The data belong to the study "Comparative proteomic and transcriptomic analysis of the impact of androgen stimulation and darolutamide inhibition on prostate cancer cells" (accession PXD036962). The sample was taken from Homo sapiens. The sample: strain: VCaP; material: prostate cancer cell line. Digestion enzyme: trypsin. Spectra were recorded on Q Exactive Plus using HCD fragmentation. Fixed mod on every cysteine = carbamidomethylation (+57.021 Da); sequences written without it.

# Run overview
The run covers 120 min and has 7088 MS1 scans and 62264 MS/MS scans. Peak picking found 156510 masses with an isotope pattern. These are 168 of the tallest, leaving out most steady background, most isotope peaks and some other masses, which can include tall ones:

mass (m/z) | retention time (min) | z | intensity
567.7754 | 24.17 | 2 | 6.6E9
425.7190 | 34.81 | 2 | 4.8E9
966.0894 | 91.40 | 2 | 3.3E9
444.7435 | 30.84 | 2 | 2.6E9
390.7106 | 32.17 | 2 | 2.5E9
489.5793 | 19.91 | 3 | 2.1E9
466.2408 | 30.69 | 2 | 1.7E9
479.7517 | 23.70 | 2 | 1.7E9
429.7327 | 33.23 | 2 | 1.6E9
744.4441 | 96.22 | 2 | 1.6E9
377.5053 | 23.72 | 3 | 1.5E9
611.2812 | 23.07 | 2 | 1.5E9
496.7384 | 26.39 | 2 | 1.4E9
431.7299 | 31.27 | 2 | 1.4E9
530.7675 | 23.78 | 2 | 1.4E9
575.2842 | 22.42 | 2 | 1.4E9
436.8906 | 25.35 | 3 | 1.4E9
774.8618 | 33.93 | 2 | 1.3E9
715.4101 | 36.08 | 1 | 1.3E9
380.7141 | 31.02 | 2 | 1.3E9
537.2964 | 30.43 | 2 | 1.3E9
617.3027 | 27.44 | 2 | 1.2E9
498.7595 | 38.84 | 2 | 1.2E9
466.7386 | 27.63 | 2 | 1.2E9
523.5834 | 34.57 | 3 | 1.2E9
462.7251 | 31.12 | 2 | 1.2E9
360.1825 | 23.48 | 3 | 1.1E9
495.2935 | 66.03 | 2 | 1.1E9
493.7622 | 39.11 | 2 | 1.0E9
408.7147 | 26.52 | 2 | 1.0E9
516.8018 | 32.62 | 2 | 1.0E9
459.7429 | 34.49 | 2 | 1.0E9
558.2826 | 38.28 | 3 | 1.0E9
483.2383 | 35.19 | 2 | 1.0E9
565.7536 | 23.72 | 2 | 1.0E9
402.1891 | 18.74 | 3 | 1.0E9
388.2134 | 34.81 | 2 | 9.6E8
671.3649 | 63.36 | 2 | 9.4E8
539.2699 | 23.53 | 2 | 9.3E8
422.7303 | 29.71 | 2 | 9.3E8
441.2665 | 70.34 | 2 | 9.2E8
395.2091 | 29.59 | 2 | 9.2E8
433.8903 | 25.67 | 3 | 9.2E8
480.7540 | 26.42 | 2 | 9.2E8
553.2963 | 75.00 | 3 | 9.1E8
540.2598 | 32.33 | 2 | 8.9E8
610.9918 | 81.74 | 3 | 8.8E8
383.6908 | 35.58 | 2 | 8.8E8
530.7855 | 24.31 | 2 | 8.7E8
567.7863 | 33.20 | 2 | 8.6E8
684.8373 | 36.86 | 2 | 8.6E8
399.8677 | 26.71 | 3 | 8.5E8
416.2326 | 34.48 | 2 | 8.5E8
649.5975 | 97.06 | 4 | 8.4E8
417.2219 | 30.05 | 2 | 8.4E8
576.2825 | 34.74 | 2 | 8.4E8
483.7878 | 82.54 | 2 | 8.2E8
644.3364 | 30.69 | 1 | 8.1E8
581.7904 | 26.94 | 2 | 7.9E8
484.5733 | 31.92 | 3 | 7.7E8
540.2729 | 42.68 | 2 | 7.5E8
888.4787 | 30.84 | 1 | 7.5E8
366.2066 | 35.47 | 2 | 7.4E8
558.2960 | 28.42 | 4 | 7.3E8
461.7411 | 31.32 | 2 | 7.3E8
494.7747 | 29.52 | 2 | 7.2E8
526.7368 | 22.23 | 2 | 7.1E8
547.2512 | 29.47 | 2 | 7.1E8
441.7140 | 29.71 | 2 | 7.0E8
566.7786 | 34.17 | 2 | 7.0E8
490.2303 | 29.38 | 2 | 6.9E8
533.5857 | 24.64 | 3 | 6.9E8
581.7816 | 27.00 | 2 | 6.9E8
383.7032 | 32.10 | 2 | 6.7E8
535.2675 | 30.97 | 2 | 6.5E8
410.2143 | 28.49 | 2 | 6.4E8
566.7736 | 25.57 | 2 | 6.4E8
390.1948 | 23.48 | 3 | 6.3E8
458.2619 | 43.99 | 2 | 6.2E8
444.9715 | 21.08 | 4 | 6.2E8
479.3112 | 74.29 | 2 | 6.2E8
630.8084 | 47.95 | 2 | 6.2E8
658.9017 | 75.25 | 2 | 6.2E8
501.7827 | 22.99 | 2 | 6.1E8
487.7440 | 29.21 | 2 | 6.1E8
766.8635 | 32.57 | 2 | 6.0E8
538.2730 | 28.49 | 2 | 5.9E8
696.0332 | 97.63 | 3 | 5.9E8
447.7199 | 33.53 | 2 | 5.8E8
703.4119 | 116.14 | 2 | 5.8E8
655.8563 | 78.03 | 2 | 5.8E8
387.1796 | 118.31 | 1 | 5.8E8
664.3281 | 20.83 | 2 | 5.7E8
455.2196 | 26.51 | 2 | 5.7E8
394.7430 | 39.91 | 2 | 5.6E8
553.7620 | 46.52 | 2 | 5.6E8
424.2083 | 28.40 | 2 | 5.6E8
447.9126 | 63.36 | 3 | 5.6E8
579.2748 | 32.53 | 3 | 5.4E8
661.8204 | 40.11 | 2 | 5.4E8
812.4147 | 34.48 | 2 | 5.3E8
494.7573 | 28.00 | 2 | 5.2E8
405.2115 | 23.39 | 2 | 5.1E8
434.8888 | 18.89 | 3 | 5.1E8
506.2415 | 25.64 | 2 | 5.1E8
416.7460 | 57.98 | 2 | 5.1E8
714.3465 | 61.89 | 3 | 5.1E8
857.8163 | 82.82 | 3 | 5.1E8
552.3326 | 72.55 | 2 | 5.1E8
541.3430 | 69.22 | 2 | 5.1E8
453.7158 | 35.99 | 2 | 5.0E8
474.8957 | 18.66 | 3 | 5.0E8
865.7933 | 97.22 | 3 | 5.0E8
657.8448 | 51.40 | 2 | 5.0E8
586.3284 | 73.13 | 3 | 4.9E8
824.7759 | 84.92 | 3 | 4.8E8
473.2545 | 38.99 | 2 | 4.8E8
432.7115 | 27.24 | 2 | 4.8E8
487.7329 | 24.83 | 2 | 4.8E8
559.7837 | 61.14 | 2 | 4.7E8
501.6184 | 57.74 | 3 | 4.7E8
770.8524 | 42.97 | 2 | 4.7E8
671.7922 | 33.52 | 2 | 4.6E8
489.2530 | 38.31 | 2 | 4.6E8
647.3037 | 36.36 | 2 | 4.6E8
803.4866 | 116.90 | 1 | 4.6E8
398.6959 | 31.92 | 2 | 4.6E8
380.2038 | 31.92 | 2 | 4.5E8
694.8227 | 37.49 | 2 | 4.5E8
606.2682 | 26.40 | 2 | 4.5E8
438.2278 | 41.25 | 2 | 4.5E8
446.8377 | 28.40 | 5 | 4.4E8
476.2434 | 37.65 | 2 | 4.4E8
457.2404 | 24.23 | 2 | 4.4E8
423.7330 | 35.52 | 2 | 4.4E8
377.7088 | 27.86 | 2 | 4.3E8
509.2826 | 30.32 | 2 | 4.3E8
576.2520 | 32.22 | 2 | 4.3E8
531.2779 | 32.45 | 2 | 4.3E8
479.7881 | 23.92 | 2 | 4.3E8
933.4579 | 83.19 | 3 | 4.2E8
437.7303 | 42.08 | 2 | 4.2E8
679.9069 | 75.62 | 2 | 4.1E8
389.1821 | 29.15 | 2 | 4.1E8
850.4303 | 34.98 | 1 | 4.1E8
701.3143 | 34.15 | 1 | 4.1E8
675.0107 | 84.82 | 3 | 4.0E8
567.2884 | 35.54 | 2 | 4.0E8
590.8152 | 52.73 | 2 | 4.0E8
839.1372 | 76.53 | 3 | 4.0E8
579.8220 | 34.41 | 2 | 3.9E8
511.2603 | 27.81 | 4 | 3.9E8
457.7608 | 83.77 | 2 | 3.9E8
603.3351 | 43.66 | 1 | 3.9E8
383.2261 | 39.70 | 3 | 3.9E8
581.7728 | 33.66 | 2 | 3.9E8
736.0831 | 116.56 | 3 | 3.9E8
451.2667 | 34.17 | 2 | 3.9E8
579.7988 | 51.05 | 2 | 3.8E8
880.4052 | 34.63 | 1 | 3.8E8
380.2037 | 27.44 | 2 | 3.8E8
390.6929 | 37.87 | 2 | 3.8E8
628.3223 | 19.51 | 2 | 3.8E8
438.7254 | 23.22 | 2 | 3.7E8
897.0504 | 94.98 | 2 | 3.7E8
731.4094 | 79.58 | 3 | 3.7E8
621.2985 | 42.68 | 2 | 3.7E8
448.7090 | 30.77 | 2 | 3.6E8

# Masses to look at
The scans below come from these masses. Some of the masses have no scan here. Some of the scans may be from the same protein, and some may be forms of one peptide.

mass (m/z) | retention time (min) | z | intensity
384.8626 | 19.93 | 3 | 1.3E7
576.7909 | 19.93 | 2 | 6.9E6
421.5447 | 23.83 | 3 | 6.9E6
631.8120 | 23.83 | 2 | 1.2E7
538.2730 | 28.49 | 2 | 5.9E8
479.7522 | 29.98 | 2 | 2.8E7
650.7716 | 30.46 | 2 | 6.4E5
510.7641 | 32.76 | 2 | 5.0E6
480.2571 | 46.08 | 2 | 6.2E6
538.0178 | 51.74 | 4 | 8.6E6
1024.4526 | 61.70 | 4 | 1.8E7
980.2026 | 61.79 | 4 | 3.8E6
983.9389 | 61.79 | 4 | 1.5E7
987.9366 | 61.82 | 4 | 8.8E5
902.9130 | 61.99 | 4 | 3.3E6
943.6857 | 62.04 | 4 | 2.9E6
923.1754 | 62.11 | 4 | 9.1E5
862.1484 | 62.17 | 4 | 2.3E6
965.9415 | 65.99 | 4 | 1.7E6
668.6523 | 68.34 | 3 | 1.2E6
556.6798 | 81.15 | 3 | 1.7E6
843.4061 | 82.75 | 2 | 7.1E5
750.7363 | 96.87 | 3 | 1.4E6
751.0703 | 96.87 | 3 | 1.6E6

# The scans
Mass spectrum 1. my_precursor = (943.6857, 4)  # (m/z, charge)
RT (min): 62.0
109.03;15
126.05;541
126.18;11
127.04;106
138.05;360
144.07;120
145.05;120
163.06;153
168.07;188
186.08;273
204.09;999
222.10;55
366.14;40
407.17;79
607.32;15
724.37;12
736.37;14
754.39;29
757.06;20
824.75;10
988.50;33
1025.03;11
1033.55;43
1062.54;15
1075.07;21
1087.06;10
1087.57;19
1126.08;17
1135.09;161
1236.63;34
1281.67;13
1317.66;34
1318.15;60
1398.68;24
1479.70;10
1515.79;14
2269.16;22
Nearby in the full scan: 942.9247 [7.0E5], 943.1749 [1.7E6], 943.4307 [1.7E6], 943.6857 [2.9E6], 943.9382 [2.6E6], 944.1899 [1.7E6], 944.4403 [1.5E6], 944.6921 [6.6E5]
Peptide candidates: unknown

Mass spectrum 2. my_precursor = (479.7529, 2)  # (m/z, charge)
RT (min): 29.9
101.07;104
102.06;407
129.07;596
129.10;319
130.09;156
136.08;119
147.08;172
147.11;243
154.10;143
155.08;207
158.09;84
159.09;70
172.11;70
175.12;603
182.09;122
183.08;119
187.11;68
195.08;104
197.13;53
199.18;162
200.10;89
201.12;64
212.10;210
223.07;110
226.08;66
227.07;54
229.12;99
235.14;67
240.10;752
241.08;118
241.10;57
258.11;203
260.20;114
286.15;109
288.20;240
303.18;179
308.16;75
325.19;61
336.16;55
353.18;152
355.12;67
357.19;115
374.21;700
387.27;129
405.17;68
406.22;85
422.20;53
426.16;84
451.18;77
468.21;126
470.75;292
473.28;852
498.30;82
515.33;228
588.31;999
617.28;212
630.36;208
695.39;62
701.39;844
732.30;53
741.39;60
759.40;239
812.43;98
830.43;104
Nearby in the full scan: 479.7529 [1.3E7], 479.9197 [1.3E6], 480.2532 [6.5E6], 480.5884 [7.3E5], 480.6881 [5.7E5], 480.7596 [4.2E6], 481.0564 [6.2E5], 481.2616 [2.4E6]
Peptide candidates:
- QAEDQVLR - 99%
Source protein: [F-actin]-monooxygenase MICAL1 (MICAL1, Q8TDZ2)
Annotated peaks: 175.12 (y1 +R), 288.20 (y2 +L), 387.27 (y3 +V), 515.33 (y4 +Q), 630.36 (y5 +D), 759.40 (y6 +E), 830.43 (y7 +A), 200.10 (b2 +QA), 158.09 (y1-NH3), 498.30 (y4-NH3), 741.39 (y6-H2O), 812.43 (y7-H2O), 182.09 (b2-H2O), 183.08 (b2-NH3), 426.16 (b4-H2O), 101.07 (a1), 172.11 (a2), 470.75 (prec-H2O²⁺), 102.06 (imm(E))
Probable second peptide in the scan: EQLDVAQR, 2+, precursor 479.75. Ions: 258.11 (b2), 303.18 (y2), 374.21 (y3), 473.28 (y4), 588.31 (y5), 701.39 (y6)

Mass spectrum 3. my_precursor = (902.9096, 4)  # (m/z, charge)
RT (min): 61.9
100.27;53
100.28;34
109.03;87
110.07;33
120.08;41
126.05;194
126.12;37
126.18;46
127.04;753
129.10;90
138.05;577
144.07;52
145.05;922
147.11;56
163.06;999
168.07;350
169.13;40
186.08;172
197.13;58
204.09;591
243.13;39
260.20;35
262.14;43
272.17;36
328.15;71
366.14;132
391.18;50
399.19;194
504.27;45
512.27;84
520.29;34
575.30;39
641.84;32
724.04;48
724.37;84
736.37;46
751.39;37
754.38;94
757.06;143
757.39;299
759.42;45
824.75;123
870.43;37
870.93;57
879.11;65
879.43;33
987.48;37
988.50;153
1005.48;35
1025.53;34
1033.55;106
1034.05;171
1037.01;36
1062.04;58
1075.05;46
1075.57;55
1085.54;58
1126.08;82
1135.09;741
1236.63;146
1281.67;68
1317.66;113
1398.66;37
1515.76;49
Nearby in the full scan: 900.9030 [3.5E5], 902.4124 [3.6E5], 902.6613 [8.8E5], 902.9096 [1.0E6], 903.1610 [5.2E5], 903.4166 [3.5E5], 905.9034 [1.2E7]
Peptide candidates:
- VPVSHSFPHPLYN(HexNAc2Hex7)MSLLK selected as M+2 - 90%
Source protein: Kallikrein-2 (KLK2, P20151)
Annotated peaks: 147.11 (y1 +K), 260.20 (y2 +L), 197.13 (b2 +VP), 520.29 (b5 +VSH), 754.38 (b7 +SF), 988.50 (b9 +PH), 129.10 (y1-H2O), 736.37 (b7-H2O), 169.13 (a2), 138.05 (oxonium HexNAc fragment), 144.07 (oxonium HexNAc fragment), 168.07 (oxonium HexNAc-2H2O), 186.08 (oxonium HexNAc-H2O), 204.09 (oxonium HexNAc), 366.14 (oxonium HexHexNAc), 757.06 (Y1³⁺), 824.75 (Y2³⁺), 1033.55 (Y0²⁺), 1135.09 (Y1²⁺), 1236.63 (Y2²⁺), 1317.66 (Y3²⁺), 110.07 (imm(H)), 120.08 (imm(F)), 757.39 (Y1³⁺ iso1)

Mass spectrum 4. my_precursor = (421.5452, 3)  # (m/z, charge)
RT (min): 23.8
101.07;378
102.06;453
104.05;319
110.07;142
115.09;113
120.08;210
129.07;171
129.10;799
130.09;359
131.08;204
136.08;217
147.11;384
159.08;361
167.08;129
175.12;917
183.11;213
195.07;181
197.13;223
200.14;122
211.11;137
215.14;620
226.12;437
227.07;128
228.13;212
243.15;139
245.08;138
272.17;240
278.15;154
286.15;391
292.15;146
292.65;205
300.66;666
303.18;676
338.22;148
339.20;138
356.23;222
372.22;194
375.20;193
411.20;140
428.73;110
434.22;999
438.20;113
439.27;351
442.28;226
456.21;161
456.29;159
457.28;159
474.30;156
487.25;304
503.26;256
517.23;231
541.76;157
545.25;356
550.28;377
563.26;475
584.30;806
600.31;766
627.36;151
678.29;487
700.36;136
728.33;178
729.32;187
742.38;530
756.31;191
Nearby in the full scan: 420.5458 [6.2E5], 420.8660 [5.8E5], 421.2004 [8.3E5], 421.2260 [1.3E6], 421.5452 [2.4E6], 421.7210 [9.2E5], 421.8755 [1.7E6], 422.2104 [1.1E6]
Peptide candidates:
- KNLTQDEMQR - 99%
Source protein: Eukaryotic translation initiation factor 3 subunit A (EIF3A, Q14152)
Annotated peaks: 175.12 (y1 +R), 303.18 (y2 +Q), 434.22 (y3 +M), 563.26 (y4 +E), 678.29 (y5 +D), 243.15 (b2 +KN), 356.23 (b3 +L), 457.28 (b4 +T), 700.36 (b6 +QD), 286.15 (y2-NH3), 545.25 (y4-H2O), 226.12 (b2-NH3), 338.22 (b3-H2O), 339.20 (b3-NH3), 439.27 (b4-H2O), 101.07 (imm(Q)), 102.06 (imm(E)), 104.05 (imm(M))

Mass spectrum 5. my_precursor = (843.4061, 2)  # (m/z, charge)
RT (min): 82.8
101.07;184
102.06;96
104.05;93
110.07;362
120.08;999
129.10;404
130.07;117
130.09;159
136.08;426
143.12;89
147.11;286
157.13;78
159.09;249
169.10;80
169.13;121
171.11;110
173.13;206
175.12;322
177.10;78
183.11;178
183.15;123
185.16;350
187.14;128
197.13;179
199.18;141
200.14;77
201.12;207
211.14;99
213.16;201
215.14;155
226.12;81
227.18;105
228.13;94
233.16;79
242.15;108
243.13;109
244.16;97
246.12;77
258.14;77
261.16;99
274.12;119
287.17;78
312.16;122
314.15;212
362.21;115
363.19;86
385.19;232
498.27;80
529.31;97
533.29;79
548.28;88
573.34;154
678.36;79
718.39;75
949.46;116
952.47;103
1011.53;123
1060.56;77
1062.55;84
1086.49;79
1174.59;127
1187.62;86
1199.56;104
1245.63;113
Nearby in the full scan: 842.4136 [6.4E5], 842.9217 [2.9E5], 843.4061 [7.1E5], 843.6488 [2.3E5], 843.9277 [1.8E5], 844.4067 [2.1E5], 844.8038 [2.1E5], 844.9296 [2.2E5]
Peptide candidates:
- VTEFM(ox)LCAGLWTGGK - 99%
Source protein: Kallikrein-2 (KLK2, P20151)
Annotated peaks: 147.11 (y1 +K), 261.16 (y3 +GG), 362.21 (y4 +T), 548.28 (y5 +W), 718.39 (y7 +GL), 949.46 (y9 +CA), 1062.55 (y10 +L), 201.12 (b2 +VT), 129.10 (y1-H2O), 130.09 (y1-NH3), 183.11 (b2-H2O), 312.16 (b3-H2O), 173.13 (a2), 242.15 (internal AGL), 102.06 (imm(E)), 104.05 (imm(M)), 120.08 (imm(F)), 159.09 (imm(W))

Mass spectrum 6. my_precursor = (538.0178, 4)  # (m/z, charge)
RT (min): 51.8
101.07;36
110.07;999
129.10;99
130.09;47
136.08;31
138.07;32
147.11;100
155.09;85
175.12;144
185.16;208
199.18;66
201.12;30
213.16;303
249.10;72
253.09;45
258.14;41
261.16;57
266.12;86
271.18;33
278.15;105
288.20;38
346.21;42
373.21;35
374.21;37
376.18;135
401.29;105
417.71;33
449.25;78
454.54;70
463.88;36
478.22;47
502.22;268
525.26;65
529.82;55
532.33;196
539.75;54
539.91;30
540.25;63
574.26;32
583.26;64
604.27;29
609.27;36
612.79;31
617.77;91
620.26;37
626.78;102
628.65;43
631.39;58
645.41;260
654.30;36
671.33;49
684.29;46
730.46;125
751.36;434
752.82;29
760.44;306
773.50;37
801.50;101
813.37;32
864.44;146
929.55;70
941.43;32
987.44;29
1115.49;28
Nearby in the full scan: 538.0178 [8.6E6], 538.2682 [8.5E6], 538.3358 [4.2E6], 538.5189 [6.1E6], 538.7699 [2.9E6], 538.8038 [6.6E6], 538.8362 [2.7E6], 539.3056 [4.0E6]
Peptide candidates:
- HQSLRPDEDSSHDLMLLR - 99%
Source protein: Kallikrein-2 (KLK2, P20151)
Annotated peaks: 175.12 (y1 +R), 288.20 (y2 +L), 401.29 (y3 +L), 532.33 (y4 +M), 645.41 (y5 +L), 760.44 (y6 +D), 449.25 (y7²⁺ +H), 628.65 (y16³⁺), 671.33 (y17³⁺ +Q), 266.12 (b2 +HQ), 417.71 (b7²⁺), 539.75 (b9²⁺ +ED), 583.26 (b10²⁺ +S), 626.78 (b11²⁺ +S), 463.88 (b12³⁺ +H), 752.82 (b13²⁺ +D), 502.22 (b13³⁺), 539.91 (b14³⁺ +L), 271.18 (y2-NH3), 249.10 (b2-NH3), 574.26 (b10-H2O²⁺), 617.77 (b11-H2O²⁺), 201.12 (internal SL), 253.09 (internal HD), 101.07 (imm(Q)), 110.07 (imm(H)), 540.25 (b9²⁺ iso1)
Probable second peptide in the scan: RLTFLVAQK, 2+, precursor 538.34. Ions: 147.11 (y1), 346.21 (y3), 631.39 (b5), 730.46 (b6), 801.50 (b7), 929.55 (b8)

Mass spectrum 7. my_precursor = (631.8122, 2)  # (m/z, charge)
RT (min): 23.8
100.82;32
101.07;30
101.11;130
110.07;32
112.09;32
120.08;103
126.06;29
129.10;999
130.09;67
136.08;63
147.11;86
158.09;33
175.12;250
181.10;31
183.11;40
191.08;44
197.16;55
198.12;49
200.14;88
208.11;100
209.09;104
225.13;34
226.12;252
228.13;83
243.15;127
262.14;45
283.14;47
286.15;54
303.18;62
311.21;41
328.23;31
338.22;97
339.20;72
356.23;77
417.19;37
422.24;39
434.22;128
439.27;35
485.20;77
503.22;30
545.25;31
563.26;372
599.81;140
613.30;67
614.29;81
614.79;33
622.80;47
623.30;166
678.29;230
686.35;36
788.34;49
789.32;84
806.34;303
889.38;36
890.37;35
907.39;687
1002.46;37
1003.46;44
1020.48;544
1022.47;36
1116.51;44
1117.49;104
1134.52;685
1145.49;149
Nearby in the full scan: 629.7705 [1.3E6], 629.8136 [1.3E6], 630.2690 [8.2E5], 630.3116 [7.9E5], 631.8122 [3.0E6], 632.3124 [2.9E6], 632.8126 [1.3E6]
The same neutral mass as scan 4, in a different charge state and at about the same time. The peaks in common include that scan's b2, b3, y1, y2, y3, y4 and y5.
Peptide candidates:
- KNLTQDEMQR - 99%
Source protein: Eukaryotic translation initiation factor 3 subunit A (EIF3A, Q14152)
Annotated peaks: 175.12 (y1 +R), 303.18 (y2 +Q), 434.22 (y3 +M), 563.26 (y4 +E), 678.29 (y5 +D), 806.34 (y6 +Q), 907.39 (y7 +T), 1020.48 (y8 +L), 1134.52 (y9 +N), 243.15 (b2 +KN), 356.23 (b3 +L), 158.09 (y1-NH3), 286.15 (y2-NH3), 417.19 (y3-NH3), 545.25 (y4-H2O), 788.34 (y6-H2O), 789.32 (y6-NH3), 889.38 (y7-H2O), 890.37 (y7-NH3), 1002.46 (y8-H2O), 1003.46 (y8-NH3), 1116.51 (y9-H2O), 1117.49 (y9-NH3), 225.13 (b2-H2O), 226.12 (b2-NH3), 338.22 (b3-H2O), 339.20 (b3-NH3), 439.27 (b4-H2O), 101.11 (a1), 328.23 (a3), 622.80 (prec-H2O²⁺), 623.30 (prec-NH3²⁺), 200.14 (internal NL-CO), 228.13 (internal NL), 101.07 (imm(Q)), 112.09 (imm(R-NH3))

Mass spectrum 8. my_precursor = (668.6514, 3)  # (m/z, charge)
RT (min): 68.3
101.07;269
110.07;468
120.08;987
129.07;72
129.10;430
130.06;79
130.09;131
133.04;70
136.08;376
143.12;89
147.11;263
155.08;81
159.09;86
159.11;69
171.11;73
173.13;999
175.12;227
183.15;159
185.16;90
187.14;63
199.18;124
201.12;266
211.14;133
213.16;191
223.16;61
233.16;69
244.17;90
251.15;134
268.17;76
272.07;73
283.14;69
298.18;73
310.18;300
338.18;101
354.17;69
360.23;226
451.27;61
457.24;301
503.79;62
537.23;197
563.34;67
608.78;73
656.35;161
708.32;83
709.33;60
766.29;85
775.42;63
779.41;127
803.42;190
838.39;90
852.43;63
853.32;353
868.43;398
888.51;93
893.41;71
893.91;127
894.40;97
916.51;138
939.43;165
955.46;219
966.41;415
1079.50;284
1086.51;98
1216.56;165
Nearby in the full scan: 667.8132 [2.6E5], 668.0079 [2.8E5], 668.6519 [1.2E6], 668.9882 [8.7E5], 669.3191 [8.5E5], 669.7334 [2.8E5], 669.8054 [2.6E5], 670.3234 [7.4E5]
Peptide candidates:
- SLQCVSLHLLSNDMCAR - 99%
Source protein: Kallikrein-2 (KLK2, P20151)
Annotated peaks: 175.12 (y1 +R), 537.23 (y4 +MCA), 766.29 (y6 +ND), 853.32 (y7 +S), 966.41 (y8 +L), 1079.50 (y9 +L), 1216.56 (y10 +H), 608.78 (y10²⁺), 838.39 (y14²⁺), 201.12 (b2 +SL), 893.41 (y15-H2O²⁺), 893.91 (y15-NH3²⁺), 173.13 (a2), 338.18 (internal SLH), 451.27 (internal SLHL), 101.07 (imm(Q)), 110.07 (imm(H)), 133.04 (imm(C(cam)))
Probable second peptide in the scan: RPPSAFFLFCSEYRPK, 3+, precursor 668.01. Ions: 147.11 (y1), 244.17 (y2), 656.35 (b6), 779.41 (y6), 803.42 (b7), 916.51 (b8), 939.43 (y7), 1086.51 (y8)

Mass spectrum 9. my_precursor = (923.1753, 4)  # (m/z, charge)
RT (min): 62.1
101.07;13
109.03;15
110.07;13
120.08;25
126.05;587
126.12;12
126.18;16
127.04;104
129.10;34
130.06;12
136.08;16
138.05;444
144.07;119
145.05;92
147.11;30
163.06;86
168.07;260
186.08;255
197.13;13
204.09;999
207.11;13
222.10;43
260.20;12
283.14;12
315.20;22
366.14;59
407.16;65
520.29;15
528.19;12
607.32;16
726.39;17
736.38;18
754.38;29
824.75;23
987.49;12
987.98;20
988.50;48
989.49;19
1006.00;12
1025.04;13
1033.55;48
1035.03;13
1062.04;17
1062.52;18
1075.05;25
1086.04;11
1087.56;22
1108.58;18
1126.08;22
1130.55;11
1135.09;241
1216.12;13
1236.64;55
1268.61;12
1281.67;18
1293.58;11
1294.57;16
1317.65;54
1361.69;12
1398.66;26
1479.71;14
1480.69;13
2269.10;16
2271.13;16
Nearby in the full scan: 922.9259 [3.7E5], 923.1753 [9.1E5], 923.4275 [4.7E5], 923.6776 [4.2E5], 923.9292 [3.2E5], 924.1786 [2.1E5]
Peptide candidates:
- VPVSHSFPHPLYN(HexNAc4Hex5)MSLLK selected as M+1 - 90%
Source protein: Kallikrein-2 (KLK2, P20151)
Annotated peaks: 147.11 (y1 +K), 260.20 (y2 +L), 197.13 (b2 +VP), 520.29 (b5 +VSH), 607.32 (b6 +S), 754.38 (b7 +F), 988.50 (b9 +PH), 1361.69 (b12 +PLY), 129.10 (y1-H2O), 736.38 (b7-H2O), 138.05 (oxonium HexNAc fragment), 144.07 (oxonium HexNAc fragment), 168.07 (oxonium HexNAc-2H2O), 186.08 (oxonium HexNAc-H2O), 204.09 (oxonium HexNAc), 366.14 (oxonium HexHexNAc), 528.19 (oxonium Hex2HexNAc), 824.75 (Y2³⁺), 1033.55 (Y0²⁺), 1135.09 (Y1²⁺), 1236.64 (Y2²⁺), 1317.65 (Y3²⁺), 1398.66 (Y4²⁺), 1479.71 (Y5²⁺), 110.07 (imm(H)), 120.08 (imm(F)), 136.08 (imm(Y))

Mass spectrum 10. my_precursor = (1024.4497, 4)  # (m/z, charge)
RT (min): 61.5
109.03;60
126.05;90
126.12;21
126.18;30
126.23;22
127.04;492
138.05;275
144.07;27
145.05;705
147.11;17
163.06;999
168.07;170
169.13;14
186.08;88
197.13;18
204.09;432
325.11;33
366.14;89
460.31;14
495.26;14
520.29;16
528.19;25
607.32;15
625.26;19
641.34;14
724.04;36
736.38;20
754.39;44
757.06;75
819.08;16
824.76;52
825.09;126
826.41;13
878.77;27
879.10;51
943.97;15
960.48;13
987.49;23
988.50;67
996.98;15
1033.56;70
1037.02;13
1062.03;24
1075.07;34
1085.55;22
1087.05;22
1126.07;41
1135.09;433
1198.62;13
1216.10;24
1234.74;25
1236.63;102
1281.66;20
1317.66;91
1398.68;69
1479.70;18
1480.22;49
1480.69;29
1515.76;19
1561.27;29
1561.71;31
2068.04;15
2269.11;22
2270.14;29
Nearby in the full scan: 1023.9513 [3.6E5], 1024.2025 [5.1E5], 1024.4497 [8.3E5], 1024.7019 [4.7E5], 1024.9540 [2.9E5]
Peptide candidates:
- VPVSHSFPHPLYN(HexNAc2Hex10)MSLLK selected as M+2 - 90%
Source protein: Kallikrein-2 (KLK2, P20151)
Annotated peaks: 147.11 (y1 +K), 460.31 (y4 +SLL), 197.13 (b2 +VP), 520.29 (b5 +VSH), 607.32 (b6 +S), 754.39 (b7 +F), 988.50 (b9 +PH), 1085.55 (b10 +P), 1198.62 (b11 +L), 960.48 (b17²⁺), 736.38 (b7-H2O), 169.13 (a2), 138.05 (oxonium HexNAc fragment), 144.07 (oxonium HexNAc fragment), 168.07 (oxonium HexNAc-2H2O), 186.08 (oxonium HexNAc-H2O), 204.09 (oxonium HexNAc), 366.14 (oxonium HexHexNAc), 528.19 (oxonium Hex2HexNAc), 757.06 (Y1³⁺), 824.76 (Y2³⁺), 878.77 (Y3³⁺), 1033.56 (Y0²⁺), 1135.09 (Y1²⁺), 1236.63 (Y2²⁺), 1317.66 (Y3²⁺), 1398.68 (Y4²⁺), 1479.70 (Y5²⁺), 825.09 (Y2³⁺ iso1), 879.10 (Y3³⁺ iso1)

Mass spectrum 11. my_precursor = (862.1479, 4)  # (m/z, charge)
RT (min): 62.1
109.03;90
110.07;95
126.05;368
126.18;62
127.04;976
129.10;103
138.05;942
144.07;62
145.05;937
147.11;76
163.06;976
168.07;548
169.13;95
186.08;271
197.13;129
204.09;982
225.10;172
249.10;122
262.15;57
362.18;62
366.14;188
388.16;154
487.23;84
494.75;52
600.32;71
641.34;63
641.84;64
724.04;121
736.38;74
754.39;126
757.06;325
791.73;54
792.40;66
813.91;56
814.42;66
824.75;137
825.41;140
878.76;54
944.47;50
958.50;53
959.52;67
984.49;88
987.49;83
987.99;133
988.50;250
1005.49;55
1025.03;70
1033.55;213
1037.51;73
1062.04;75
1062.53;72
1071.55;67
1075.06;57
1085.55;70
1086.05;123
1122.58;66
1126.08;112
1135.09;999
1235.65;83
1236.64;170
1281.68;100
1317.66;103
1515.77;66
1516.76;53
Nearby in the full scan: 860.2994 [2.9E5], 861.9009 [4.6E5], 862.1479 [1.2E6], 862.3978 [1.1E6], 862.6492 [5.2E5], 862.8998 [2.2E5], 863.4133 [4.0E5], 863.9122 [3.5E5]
Peptide candidates:
- VPVSHSFPHPLYN(HexNAc2Hex6)MSLLK selected as M+1 - 90%
Source protein: Kallikrein-2 (KLK2, P20151)
Annotated peaks: 147.11 (y1 +K), 197.13 (b2 +VP), 754.39 (b7), 988.50 (b9 +PH), 494.75 (b9²⁺), 1085.55 (b10 +P), 129.10 (y1-H2O), 736.38 (b7-H2O), 169.13 (a2), 138.05 (oxonium HexNAc fragment), 144.07 (oxonium HexNAc fragment), 168.07 (oxonium HexNAc-2H2O), 186.08 (oxonium HexNAc-H2O), 204.09 (oxonium HexNAc), 366.14 (oxonium HexHexNAc), 757.06 (Y1³⁺), 824.75 (Y2³⁺), 878.76 (Y3³⁺), 1033.55 (Y0²⁺), 1135.09 (Y1²⁺), 1317.66 (Y3²⁺), 225.10 (internal SH), 110.07 (imm(H))

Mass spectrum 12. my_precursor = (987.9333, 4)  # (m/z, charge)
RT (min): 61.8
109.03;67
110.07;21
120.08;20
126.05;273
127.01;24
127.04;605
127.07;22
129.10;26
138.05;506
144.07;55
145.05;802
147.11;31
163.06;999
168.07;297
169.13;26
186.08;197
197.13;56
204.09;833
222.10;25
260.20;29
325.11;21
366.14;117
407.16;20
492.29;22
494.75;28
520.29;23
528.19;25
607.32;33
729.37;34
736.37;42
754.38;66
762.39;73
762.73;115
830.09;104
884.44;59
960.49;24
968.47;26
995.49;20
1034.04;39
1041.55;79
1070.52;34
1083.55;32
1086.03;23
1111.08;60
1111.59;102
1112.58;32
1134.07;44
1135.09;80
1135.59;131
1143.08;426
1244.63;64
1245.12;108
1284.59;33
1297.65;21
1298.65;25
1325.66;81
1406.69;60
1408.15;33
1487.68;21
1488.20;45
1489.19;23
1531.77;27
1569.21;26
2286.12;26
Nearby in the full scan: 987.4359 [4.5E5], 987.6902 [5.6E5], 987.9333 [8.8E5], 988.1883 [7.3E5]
Peptide candidates:
- VPVSHSFPHPLYN(HexNAc2Hex9)M(ox)SLLK selected as M+2 - 90%
Source protein: Kallikrein-2 (KLK2, P20151)
Annotated peaks: 147.11 (y1 +K), 260.20 (y2 +L), 884.44 (y7), 197.13 (b2 +VP), 520.29 (b5 +VSH), 607.32 (b6 +S), 754.38 (b7 +F), 494.75 (b9²⁺ +PH), 129.10 (y1-H2O), 736.37 (b7-H2O), 729.37 (b13-H2O²⁺), 169.13 (a2), 492.29 (a5), 138.05 (oxonium HexNAc fragment), 144.07 (oxonium HexNAc fragment), 168.07 (oxonium HexNAc-2H2O), 186.08 (oxonium HexNAc-H2O), 204.09 (oxonium HexNAc), 366.14 (oxonium HexHexNAc), 528.19 (oxonium Hex2HexNAc), 762.39 (Y1³⁺), 830.09 (Y2³⁺), 1041.55 (Y0²⁺), 1143.08 (Y1²⁺), 1244.63 (Y2²⁺), 1325.66 (Y3²⁺), 1406.69 (Y4²⁺), 1487.68 (Y5²⁺), 110.07 (imm(H)), 120.08 (imm(F)), 762.73 (Y1³⁺ iso1)

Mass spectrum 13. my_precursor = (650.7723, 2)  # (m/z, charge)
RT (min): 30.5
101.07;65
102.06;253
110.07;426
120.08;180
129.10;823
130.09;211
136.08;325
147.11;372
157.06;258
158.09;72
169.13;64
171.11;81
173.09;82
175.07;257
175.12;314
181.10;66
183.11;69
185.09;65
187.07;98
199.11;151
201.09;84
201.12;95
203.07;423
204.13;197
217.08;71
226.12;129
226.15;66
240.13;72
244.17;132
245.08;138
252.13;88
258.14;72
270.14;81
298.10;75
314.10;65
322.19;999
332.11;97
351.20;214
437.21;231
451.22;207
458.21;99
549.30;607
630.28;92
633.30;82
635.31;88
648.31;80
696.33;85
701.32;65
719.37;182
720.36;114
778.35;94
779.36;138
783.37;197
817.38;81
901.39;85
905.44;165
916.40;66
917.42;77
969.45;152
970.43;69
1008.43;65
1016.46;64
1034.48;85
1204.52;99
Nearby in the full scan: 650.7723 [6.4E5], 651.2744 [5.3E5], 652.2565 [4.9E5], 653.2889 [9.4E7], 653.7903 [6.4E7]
Peptide candidates:
- SDEGESM(ox)PTFGK - 99%
Source protein: Cell surface hyaluronidase CEMIP2 (CEMIP2, Q9UHN6)
Annotated peaks: 147.11 (y1 +K), 204.13 (y2 +G), 351.20 (y3 +F), 549.30 (y5 +PT), 696.33 (y6 +M(ox)), 783.37 (y7 +S), 203.07 (b2 +SD), 332.11 (b3 +E), 129.10 (y1-H2O), 130.09 (y1-NH3), 719.37 (y7-CH4SO), 1034.48 (y10-CH4SO), 314.10 (b3-H2O), 175.07 (a2), 102.06 (imm(E)), 120.08 (imm(F))

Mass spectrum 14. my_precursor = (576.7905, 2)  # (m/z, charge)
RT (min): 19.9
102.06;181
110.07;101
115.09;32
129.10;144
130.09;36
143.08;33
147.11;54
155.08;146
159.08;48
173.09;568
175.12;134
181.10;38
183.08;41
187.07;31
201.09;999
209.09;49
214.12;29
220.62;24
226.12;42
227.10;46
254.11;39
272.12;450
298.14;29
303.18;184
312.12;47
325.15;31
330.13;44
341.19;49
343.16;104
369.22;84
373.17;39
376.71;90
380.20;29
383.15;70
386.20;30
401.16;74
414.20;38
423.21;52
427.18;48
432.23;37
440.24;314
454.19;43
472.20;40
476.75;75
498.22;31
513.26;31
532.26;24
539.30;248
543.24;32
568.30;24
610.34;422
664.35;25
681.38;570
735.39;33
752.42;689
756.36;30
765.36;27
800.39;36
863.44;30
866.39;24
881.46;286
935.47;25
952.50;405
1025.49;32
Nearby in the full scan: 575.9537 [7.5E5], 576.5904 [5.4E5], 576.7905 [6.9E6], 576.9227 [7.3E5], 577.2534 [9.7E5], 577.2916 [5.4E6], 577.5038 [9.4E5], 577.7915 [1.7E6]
Peptide candidates:
- AEAEAAAVHGAR - 99%
Source protein: RNA-binding protein 26 (RBM26, Q5T8P6)
Annotated peaks: 175.12 (y1 +R), 303.18 (y3 +GA), 440.24 (y4 +H), 539.30 (y5 +V), 610.34 (y6 +A), 681.38 (y7 +A), 341.19 (y7²⁺), 752.42 (y8 +A), 376.71 (y8²⁺), 881.46 (y9 +E), 952.50 (y10 +A), 476.75 (y10²⁺), 201.09 (b2 +AE), 272.12 (b3 +A), 401.16 (b4 +E), 472.20 (b5 +A), 543.24 (b6 +A), 423.21 (y4-NH3), 664.35 (y7-NH3), 735.39 (y8-NH3), 863.44 (y9-H2O), 432.23 (y9-H2O²⁺), 935.47 (y10-NH3), 532.26 (y11-H2O²⁺), 183.08 (b2-H2O), 254.11 (b3-H2O), 383.15 (b4-H2O), 454.19 (b5-H2O), 173.09 (a2), 373.17 (a4), 115.09 (internal AA-CO), 143.08 (internal AA), 214.12 (internal AAA), 312.12 (internal EAE-H2O), 330.13 (internal EAE), 343.16 (internal AEAA), 102.06 (imm(E)), 110.07 (imm(H))

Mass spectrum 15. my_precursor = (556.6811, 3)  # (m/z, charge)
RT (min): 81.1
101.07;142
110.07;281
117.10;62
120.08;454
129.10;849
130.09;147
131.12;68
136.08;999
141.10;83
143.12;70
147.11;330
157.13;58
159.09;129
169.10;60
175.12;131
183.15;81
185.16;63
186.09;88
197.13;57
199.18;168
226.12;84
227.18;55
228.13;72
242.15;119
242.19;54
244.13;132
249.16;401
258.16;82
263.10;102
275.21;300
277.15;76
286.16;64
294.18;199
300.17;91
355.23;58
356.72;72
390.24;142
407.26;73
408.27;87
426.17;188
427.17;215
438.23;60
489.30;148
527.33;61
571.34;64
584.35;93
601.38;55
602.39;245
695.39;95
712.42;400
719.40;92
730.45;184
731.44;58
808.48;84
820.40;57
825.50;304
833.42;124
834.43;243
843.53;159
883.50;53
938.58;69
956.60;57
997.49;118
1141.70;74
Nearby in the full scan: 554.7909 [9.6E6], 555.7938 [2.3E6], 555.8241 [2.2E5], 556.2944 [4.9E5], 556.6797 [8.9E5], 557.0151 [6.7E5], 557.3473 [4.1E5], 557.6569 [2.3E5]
Peptide candidates:
- KLWVGQLLQLVDKK - 99%
Source protein: [F-actin]-monooxygenase MICAL1 (MICAL1, Q8TDZ2)
Annotated peaks: 147.11 (y1 +K), 275.21 (y2 +K), 390.24 (y3 +D), 489.30 (y4 +V), 602.39 (y5 +L), 730.45 (y6 +Q), 843.53 (y7 +L), 956.60 (y8 +L), 1141.70 (y10 +GQ), 242.19 (b2 +KL), 527.33 (b4 +WV), 584.35 (b5 +G), 712.42 (b6 +Q), 356.72 (b6²⁺), 825.50 (b7 +L), 938.58 (b8 +L), 129.10 (y1-H2O), 130.09 (y1-NH3), 695.39 (b6-NH3), 808.48 (b7-NH3), 355.23 (internal QLL), 101.07 (imm(Q)), 159.09 (imm(W))

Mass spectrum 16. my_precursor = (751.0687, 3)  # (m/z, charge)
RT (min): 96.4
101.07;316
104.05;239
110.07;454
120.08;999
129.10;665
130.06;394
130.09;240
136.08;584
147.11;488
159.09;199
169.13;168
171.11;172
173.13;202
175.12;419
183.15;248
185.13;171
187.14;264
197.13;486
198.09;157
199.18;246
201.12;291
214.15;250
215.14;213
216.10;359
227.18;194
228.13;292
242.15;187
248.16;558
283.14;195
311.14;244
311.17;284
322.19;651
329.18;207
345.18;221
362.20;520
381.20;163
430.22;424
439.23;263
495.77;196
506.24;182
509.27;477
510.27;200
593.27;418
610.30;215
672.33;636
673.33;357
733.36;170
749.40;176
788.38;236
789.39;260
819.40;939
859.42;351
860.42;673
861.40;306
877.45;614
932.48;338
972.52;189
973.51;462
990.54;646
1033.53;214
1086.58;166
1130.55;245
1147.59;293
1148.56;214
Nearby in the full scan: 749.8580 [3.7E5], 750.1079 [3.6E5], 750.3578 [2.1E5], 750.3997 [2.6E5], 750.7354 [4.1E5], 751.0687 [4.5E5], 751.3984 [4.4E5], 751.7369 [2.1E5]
Peptide candidates:
- QLGSHSPVALLNTLFYFNTK selected as M+1 - 80%
- QLGSHSPVALLN(deam)TLFYFNTK - 10%
Either deamidation, or the instrument picked a heavier isotope.
Source protein: Zinc finger MYM-type protein 2 (ZMYM2, Q9UBW7)
Annotated peaks under the best match: 147.11 (y1 +K), 248.16 (y2 +T), 362.20 (y3 +N), 509.27 (y4 +F), 672.33 (y5 +Y), 819.40 (y6 +F), 932.48 (y7 +L), 1033.53 (y8 +T), 1147.59 (y9 +N), 242.15 (b2 +QL), 610.30 (b6), 877.45 (b9 +PVA), 439.23 (b9²⁺), 990.54 (b10 +L), 495.77 (b10²⁺), 129.10 (y1-H2O), 130.09 (y1-NH3), 345.18 (y3-NH3), 1130.55 (y9-NH3), 506.24 (b5-NH3), 593.27 (b6-NH3), 789.39 (b8-NH3), 860.42 (b9-NH3), 430.22 (b9-H2O²⁺), 972.52 (b10-H2O), 973.51 (b10-NH3), 101.07 (a1), 214.15 (a2), 169.13 (internal PV-CO), 171.11 (internal LG), 185.13 (internal AL), 187.14 (internal TL-CO), 197.13 (internal PV), 198.09 (internal NT-H2O), 199.18 (internal LL-CO), 215.14 (internal TL), 216.10 (internal NT), 227.18 (internal LL), 228.13 (internal LN), 283.14 (internal FY-CO), 311.14 (internal FY), 311.17 (internal LNT-H2O), 329.18 (internal LNT), 110.07 (imm(H)), 120.08 (imm(F)), 136.08 (imm(Y))

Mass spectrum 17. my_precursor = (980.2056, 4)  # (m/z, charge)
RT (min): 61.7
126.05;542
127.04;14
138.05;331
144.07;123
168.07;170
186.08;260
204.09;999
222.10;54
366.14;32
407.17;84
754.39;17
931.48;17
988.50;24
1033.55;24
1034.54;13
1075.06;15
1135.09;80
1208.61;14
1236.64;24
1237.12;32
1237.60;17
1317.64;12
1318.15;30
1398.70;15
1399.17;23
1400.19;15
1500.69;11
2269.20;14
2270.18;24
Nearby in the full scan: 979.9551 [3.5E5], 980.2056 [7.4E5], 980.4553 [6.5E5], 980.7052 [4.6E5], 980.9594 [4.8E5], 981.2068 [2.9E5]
Peptide candidates: no peptide assigned

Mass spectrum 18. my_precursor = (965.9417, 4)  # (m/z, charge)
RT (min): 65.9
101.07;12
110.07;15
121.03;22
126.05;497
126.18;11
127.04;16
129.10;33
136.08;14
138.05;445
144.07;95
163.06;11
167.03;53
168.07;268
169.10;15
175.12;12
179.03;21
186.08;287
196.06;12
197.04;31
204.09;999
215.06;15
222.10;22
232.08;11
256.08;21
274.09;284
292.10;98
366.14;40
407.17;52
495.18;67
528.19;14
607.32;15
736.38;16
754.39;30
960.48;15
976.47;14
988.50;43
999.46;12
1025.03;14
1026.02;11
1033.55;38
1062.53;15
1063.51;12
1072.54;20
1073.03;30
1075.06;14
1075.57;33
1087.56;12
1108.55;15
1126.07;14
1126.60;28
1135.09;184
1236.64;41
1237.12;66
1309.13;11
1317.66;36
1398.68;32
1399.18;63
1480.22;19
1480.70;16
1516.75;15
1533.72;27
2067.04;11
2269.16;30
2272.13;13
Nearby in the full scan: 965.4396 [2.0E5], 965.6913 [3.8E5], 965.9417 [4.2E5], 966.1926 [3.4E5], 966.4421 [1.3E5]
Peptide candidates: no confident match

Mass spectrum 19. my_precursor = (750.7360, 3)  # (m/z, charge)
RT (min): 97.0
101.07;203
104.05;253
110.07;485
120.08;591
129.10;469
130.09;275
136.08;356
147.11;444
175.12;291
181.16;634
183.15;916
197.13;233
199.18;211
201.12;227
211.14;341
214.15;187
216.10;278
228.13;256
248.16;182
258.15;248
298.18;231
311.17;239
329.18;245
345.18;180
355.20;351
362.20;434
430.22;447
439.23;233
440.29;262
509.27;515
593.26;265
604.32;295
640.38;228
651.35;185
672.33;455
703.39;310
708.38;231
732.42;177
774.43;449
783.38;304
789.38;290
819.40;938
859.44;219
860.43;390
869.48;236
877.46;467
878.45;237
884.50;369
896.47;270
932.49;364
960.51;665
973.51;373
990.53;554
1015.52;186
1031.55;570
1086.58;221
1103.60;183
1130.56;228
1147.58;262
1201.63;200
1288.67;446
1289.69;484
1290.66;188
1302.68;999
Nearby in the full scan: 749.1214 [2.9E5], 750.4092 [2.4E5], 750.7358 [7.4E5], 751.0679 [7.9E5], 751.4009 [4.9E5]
Peptide candidates:
- QLGSHSPVALLNTLFYFNTK - 99%
Source protein: Zinc finger MYM-type protein 2 (ZMYM2, Q9UBW7)
Annotated peaks: 147.11 (y1 +K), 248.16 (y2 +T), 362.20 (y3 +N), 509.27 (y4 +F), 672.33 (y5 +Y), 819.40 (y6 +F), 932.49 (y7 +L), 1147.58 (y9 +NT), 877.46 (b9), 439.23 (b9²⁺), 990.53 (b10 +L), 129.10 (y1-H2O), 130.09 (y1-NH3), 345.18 (y3-NH3), 1015.52 (y8-H2O), 1130.56 (y9-NH3), 593.26 (b6-NH3), 789.38 (b8-NH3), 859.44 (b9-H2O), 860.43 (b9-NH3), 430.22 (b9-H2O²⁺), 973.51 (b10-NH3), 1086.58 (b11-NH3), 651.35 (b13-NH3²⁺), 101.07 (a1), 214.15 (a2), 197.13 (internal PV), 216.10 (internal NT), 228.13 (internal LN), 258.15 (internal LGS), 311.17 (internal LNT-H2O), 329.18 (internal LNT), 355.20 (internal SPVA), 110.07 (imm(H)), 120.08 (imm(F)), 136.08 (imm(Y))

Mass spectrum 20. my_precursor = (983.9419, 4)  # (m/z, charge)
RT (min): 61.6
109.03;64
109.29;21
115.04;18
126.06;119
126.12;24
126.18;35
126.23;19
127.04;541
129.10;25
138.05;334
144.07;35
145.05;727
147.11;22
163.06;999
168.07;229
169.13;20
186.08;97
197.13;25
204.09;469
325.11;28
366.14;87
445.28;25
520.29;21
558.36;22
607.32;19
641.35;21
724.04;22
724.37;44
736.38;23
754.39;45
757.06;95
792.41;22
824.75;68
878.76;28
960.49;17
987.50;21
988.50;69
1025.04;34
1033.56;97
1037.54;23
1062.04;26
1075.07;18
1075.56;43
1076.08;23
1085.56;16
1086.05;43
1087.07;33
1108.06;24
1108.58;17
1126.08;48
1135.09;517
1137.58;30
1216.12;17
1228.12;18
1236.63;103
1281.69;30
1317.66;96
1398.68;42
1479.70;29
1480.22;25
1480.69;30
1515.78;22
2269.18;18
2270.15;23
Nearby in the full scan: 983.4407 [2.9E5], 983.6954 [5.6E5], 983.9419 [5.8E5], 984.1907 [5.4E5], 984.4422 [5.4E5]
Peptide candidates:
- VPVSHSFPHPLYN(HexNAc2Hex9)MSLLK selected as M+2 - 90%
Source protein: Kallikrein-2 (KLK2, P20151)
Annotated peaks: 147.11 (y1 +K), 197.13 (b2 +VP), 520.29 (b5 +VSH), 607.32 (b6 +S), 754.39 (b7 +F), 988.50 (b9 +PH), 1085.56 (b10 +P), 960.49 (b17²⁺), 129.10 (y1-H2O), 736.38 (b7-H2O), 169.13 (a2), 138.05 (oxonium HexNAc fragment), 144.07 (oxonium HexNAc fragment), 168.07 (oxonium HexNAc-2H2O), 186.08 (oxonium HexNAc-H2O), 204.09 (oxonium HexNAc), 366.14 (oxonium HexHexNAc), 757.06 (Y1³⁺), 824.75 (Y2³⁺), 878.76 (Y3³⁺), 1033.56 (Y0²⁺), 1135.09 (Y1²⁺), 1236.63 (Y2²⁺), 1317.66 (Y3²⁺), 1398.68 (Y4²⁺), 1479.70 (Y5²⁺), 2269.18 (Y1)

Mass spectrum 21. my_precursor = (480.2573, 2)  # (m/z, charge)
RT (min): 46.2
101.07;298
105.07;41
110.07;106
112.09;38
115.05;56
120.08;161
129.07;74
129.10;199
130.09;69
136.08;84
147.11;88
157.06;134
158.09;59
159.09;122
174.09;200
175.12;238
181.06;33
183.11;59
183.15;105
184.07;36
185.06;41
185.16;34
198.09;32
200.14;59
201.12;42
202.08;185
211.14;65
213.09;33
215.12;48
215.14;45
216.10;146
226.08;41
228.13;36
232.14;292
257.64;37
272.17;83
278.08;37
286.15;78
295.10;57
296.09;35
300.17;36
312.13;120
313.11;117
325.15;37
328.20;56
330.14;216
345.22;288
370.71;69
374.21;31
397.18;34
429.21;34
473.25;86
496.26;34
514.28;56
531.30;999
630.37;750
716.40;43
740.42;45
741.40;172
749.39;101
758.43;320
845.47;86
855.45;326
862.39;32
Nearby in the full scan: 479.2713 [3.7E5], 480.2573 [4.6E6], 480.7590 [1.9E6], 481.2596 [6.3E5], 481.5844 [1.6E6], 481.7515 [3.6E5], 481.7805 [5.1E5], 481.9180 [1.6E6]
Peptide candidates:
- NSQVWLGR - 99%
Source protein: Kallikrein-2 (KLK2, P20151)
Annotated peaks: 175.12 (y1 +R), 232.14 (y2 +G), 345.22 (y3 +L), 531.30 (y4 +W), 630.37 (y5 +V), 758.43 (y6 +Q), 845.47 (y7 +S), 202.08 (b2 +NS), 330.14 (b3 +Q), 429.21 (b4 +V), 158.09 (y1-NH3), 328.20 (y3-NH3), 514.28 (y4-NH3), 257.64 (y4-NH3²⁺), 741.40 (y6-NH3), 184.07 (b2-H2O), 185.06 (b2-NH3), 312.13 (b3-H2O), 313.11 (b3-NH3), 174.09 (a2), 198.09 (internal SQ-H2O), 200.14 (internal QV-CO), 216.10 (internal SQ), 228.13 (internal QV), 272.17 (internal WL-CO), 286.15 (internal VW), 300.17 (internal WL), 101.07 (imm(Q)), 112.09 (imm(R-NH3)), 159.09 (imm(W))

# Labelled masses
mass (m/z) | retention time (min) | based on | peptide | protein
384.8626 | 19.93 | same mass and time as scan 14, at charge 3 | AEAEAAAVHGAR | RBM26
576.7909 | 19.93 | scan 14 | AEAEAAAVHGAR | RBM26
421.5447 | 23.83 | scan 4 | KNLTQDEMQR | EIF3A
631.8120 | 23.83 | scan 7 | KNLTQDEMQR | EIF3A
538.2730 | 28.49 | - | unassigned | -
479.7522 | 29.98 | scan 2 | QAEDQVLR | MICAL1
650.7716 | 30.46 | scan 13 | SDEGESM(ox)PTFGK | CEMIP2
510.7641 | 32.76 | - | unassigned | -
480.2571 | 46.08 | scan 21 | NSQVWLGR | KLK2
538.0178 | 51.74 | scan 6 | HQSLRPDEDSSHDLMLLR | KLK2
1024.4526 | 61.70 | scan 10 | VPVSHSFPHPLYN(HexNAc2Hex10)MSLLK selected as M+2 | KLK2
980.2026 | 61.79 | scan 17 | unassigned | -
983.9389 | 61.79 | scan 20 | VPVSHSFPHPLYN(HexNAc2Hex9)MSLLK selected as M+2 | KLK2
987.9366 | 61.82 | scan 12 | VPVSHSFPHPLYN(HexNAc2Hex9)M(ox)SLLK selected as M+2 | KLK2
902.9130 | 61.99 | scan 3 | VPVSHSFPHPLYN(HexNAc2Hex7)MSLLK selected as M+2 | KLK2
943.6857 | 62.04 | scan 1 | unassigned | -
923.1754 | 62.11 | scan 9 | VPVSHSFPHPLYN(HexNAc4Hex5)MSLLK selected as M+1 | KLK2
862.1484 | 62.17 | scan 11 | VPVSHSFPHPLYN(HexNAc2Hex6)MSLLK selected as M+1 | KLK2
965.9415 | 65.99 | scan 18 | unassigned | -
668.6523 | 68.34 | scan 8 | SLQCVSLHLLSNDMCAR | KLK2
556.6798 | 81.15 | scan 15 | KLWVGQLLQLVDKK | MICAL1
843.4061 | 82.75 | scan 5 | VTEFM(ox)LCAGLWTGGK | KLK2
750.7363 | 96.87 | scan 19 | QLGSHSPVALLNTLFYFNTK | ZMYM2
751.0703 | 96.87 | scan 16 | QLGSHSPVALLNTLFYFNTK selected as M+1 (uncertain) | ZMYM2

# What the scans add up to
- Scans 2 and 15: 2 peptides of [F-actin]-monooxygenase MICAL1 (MICAL1, Q8TDZ2). These scans cover residues 968-981 and 1028-1035 of its 1067 residues.
- Scans 3, 5, 6, 8, 9, 10, 11, 12, 20 and 21: 5 peptides of Kallikrein-2 (KLK2, P20151). These scans cover residues 70-77, 90-125, 170-186 and 192-206 of its 261 residues.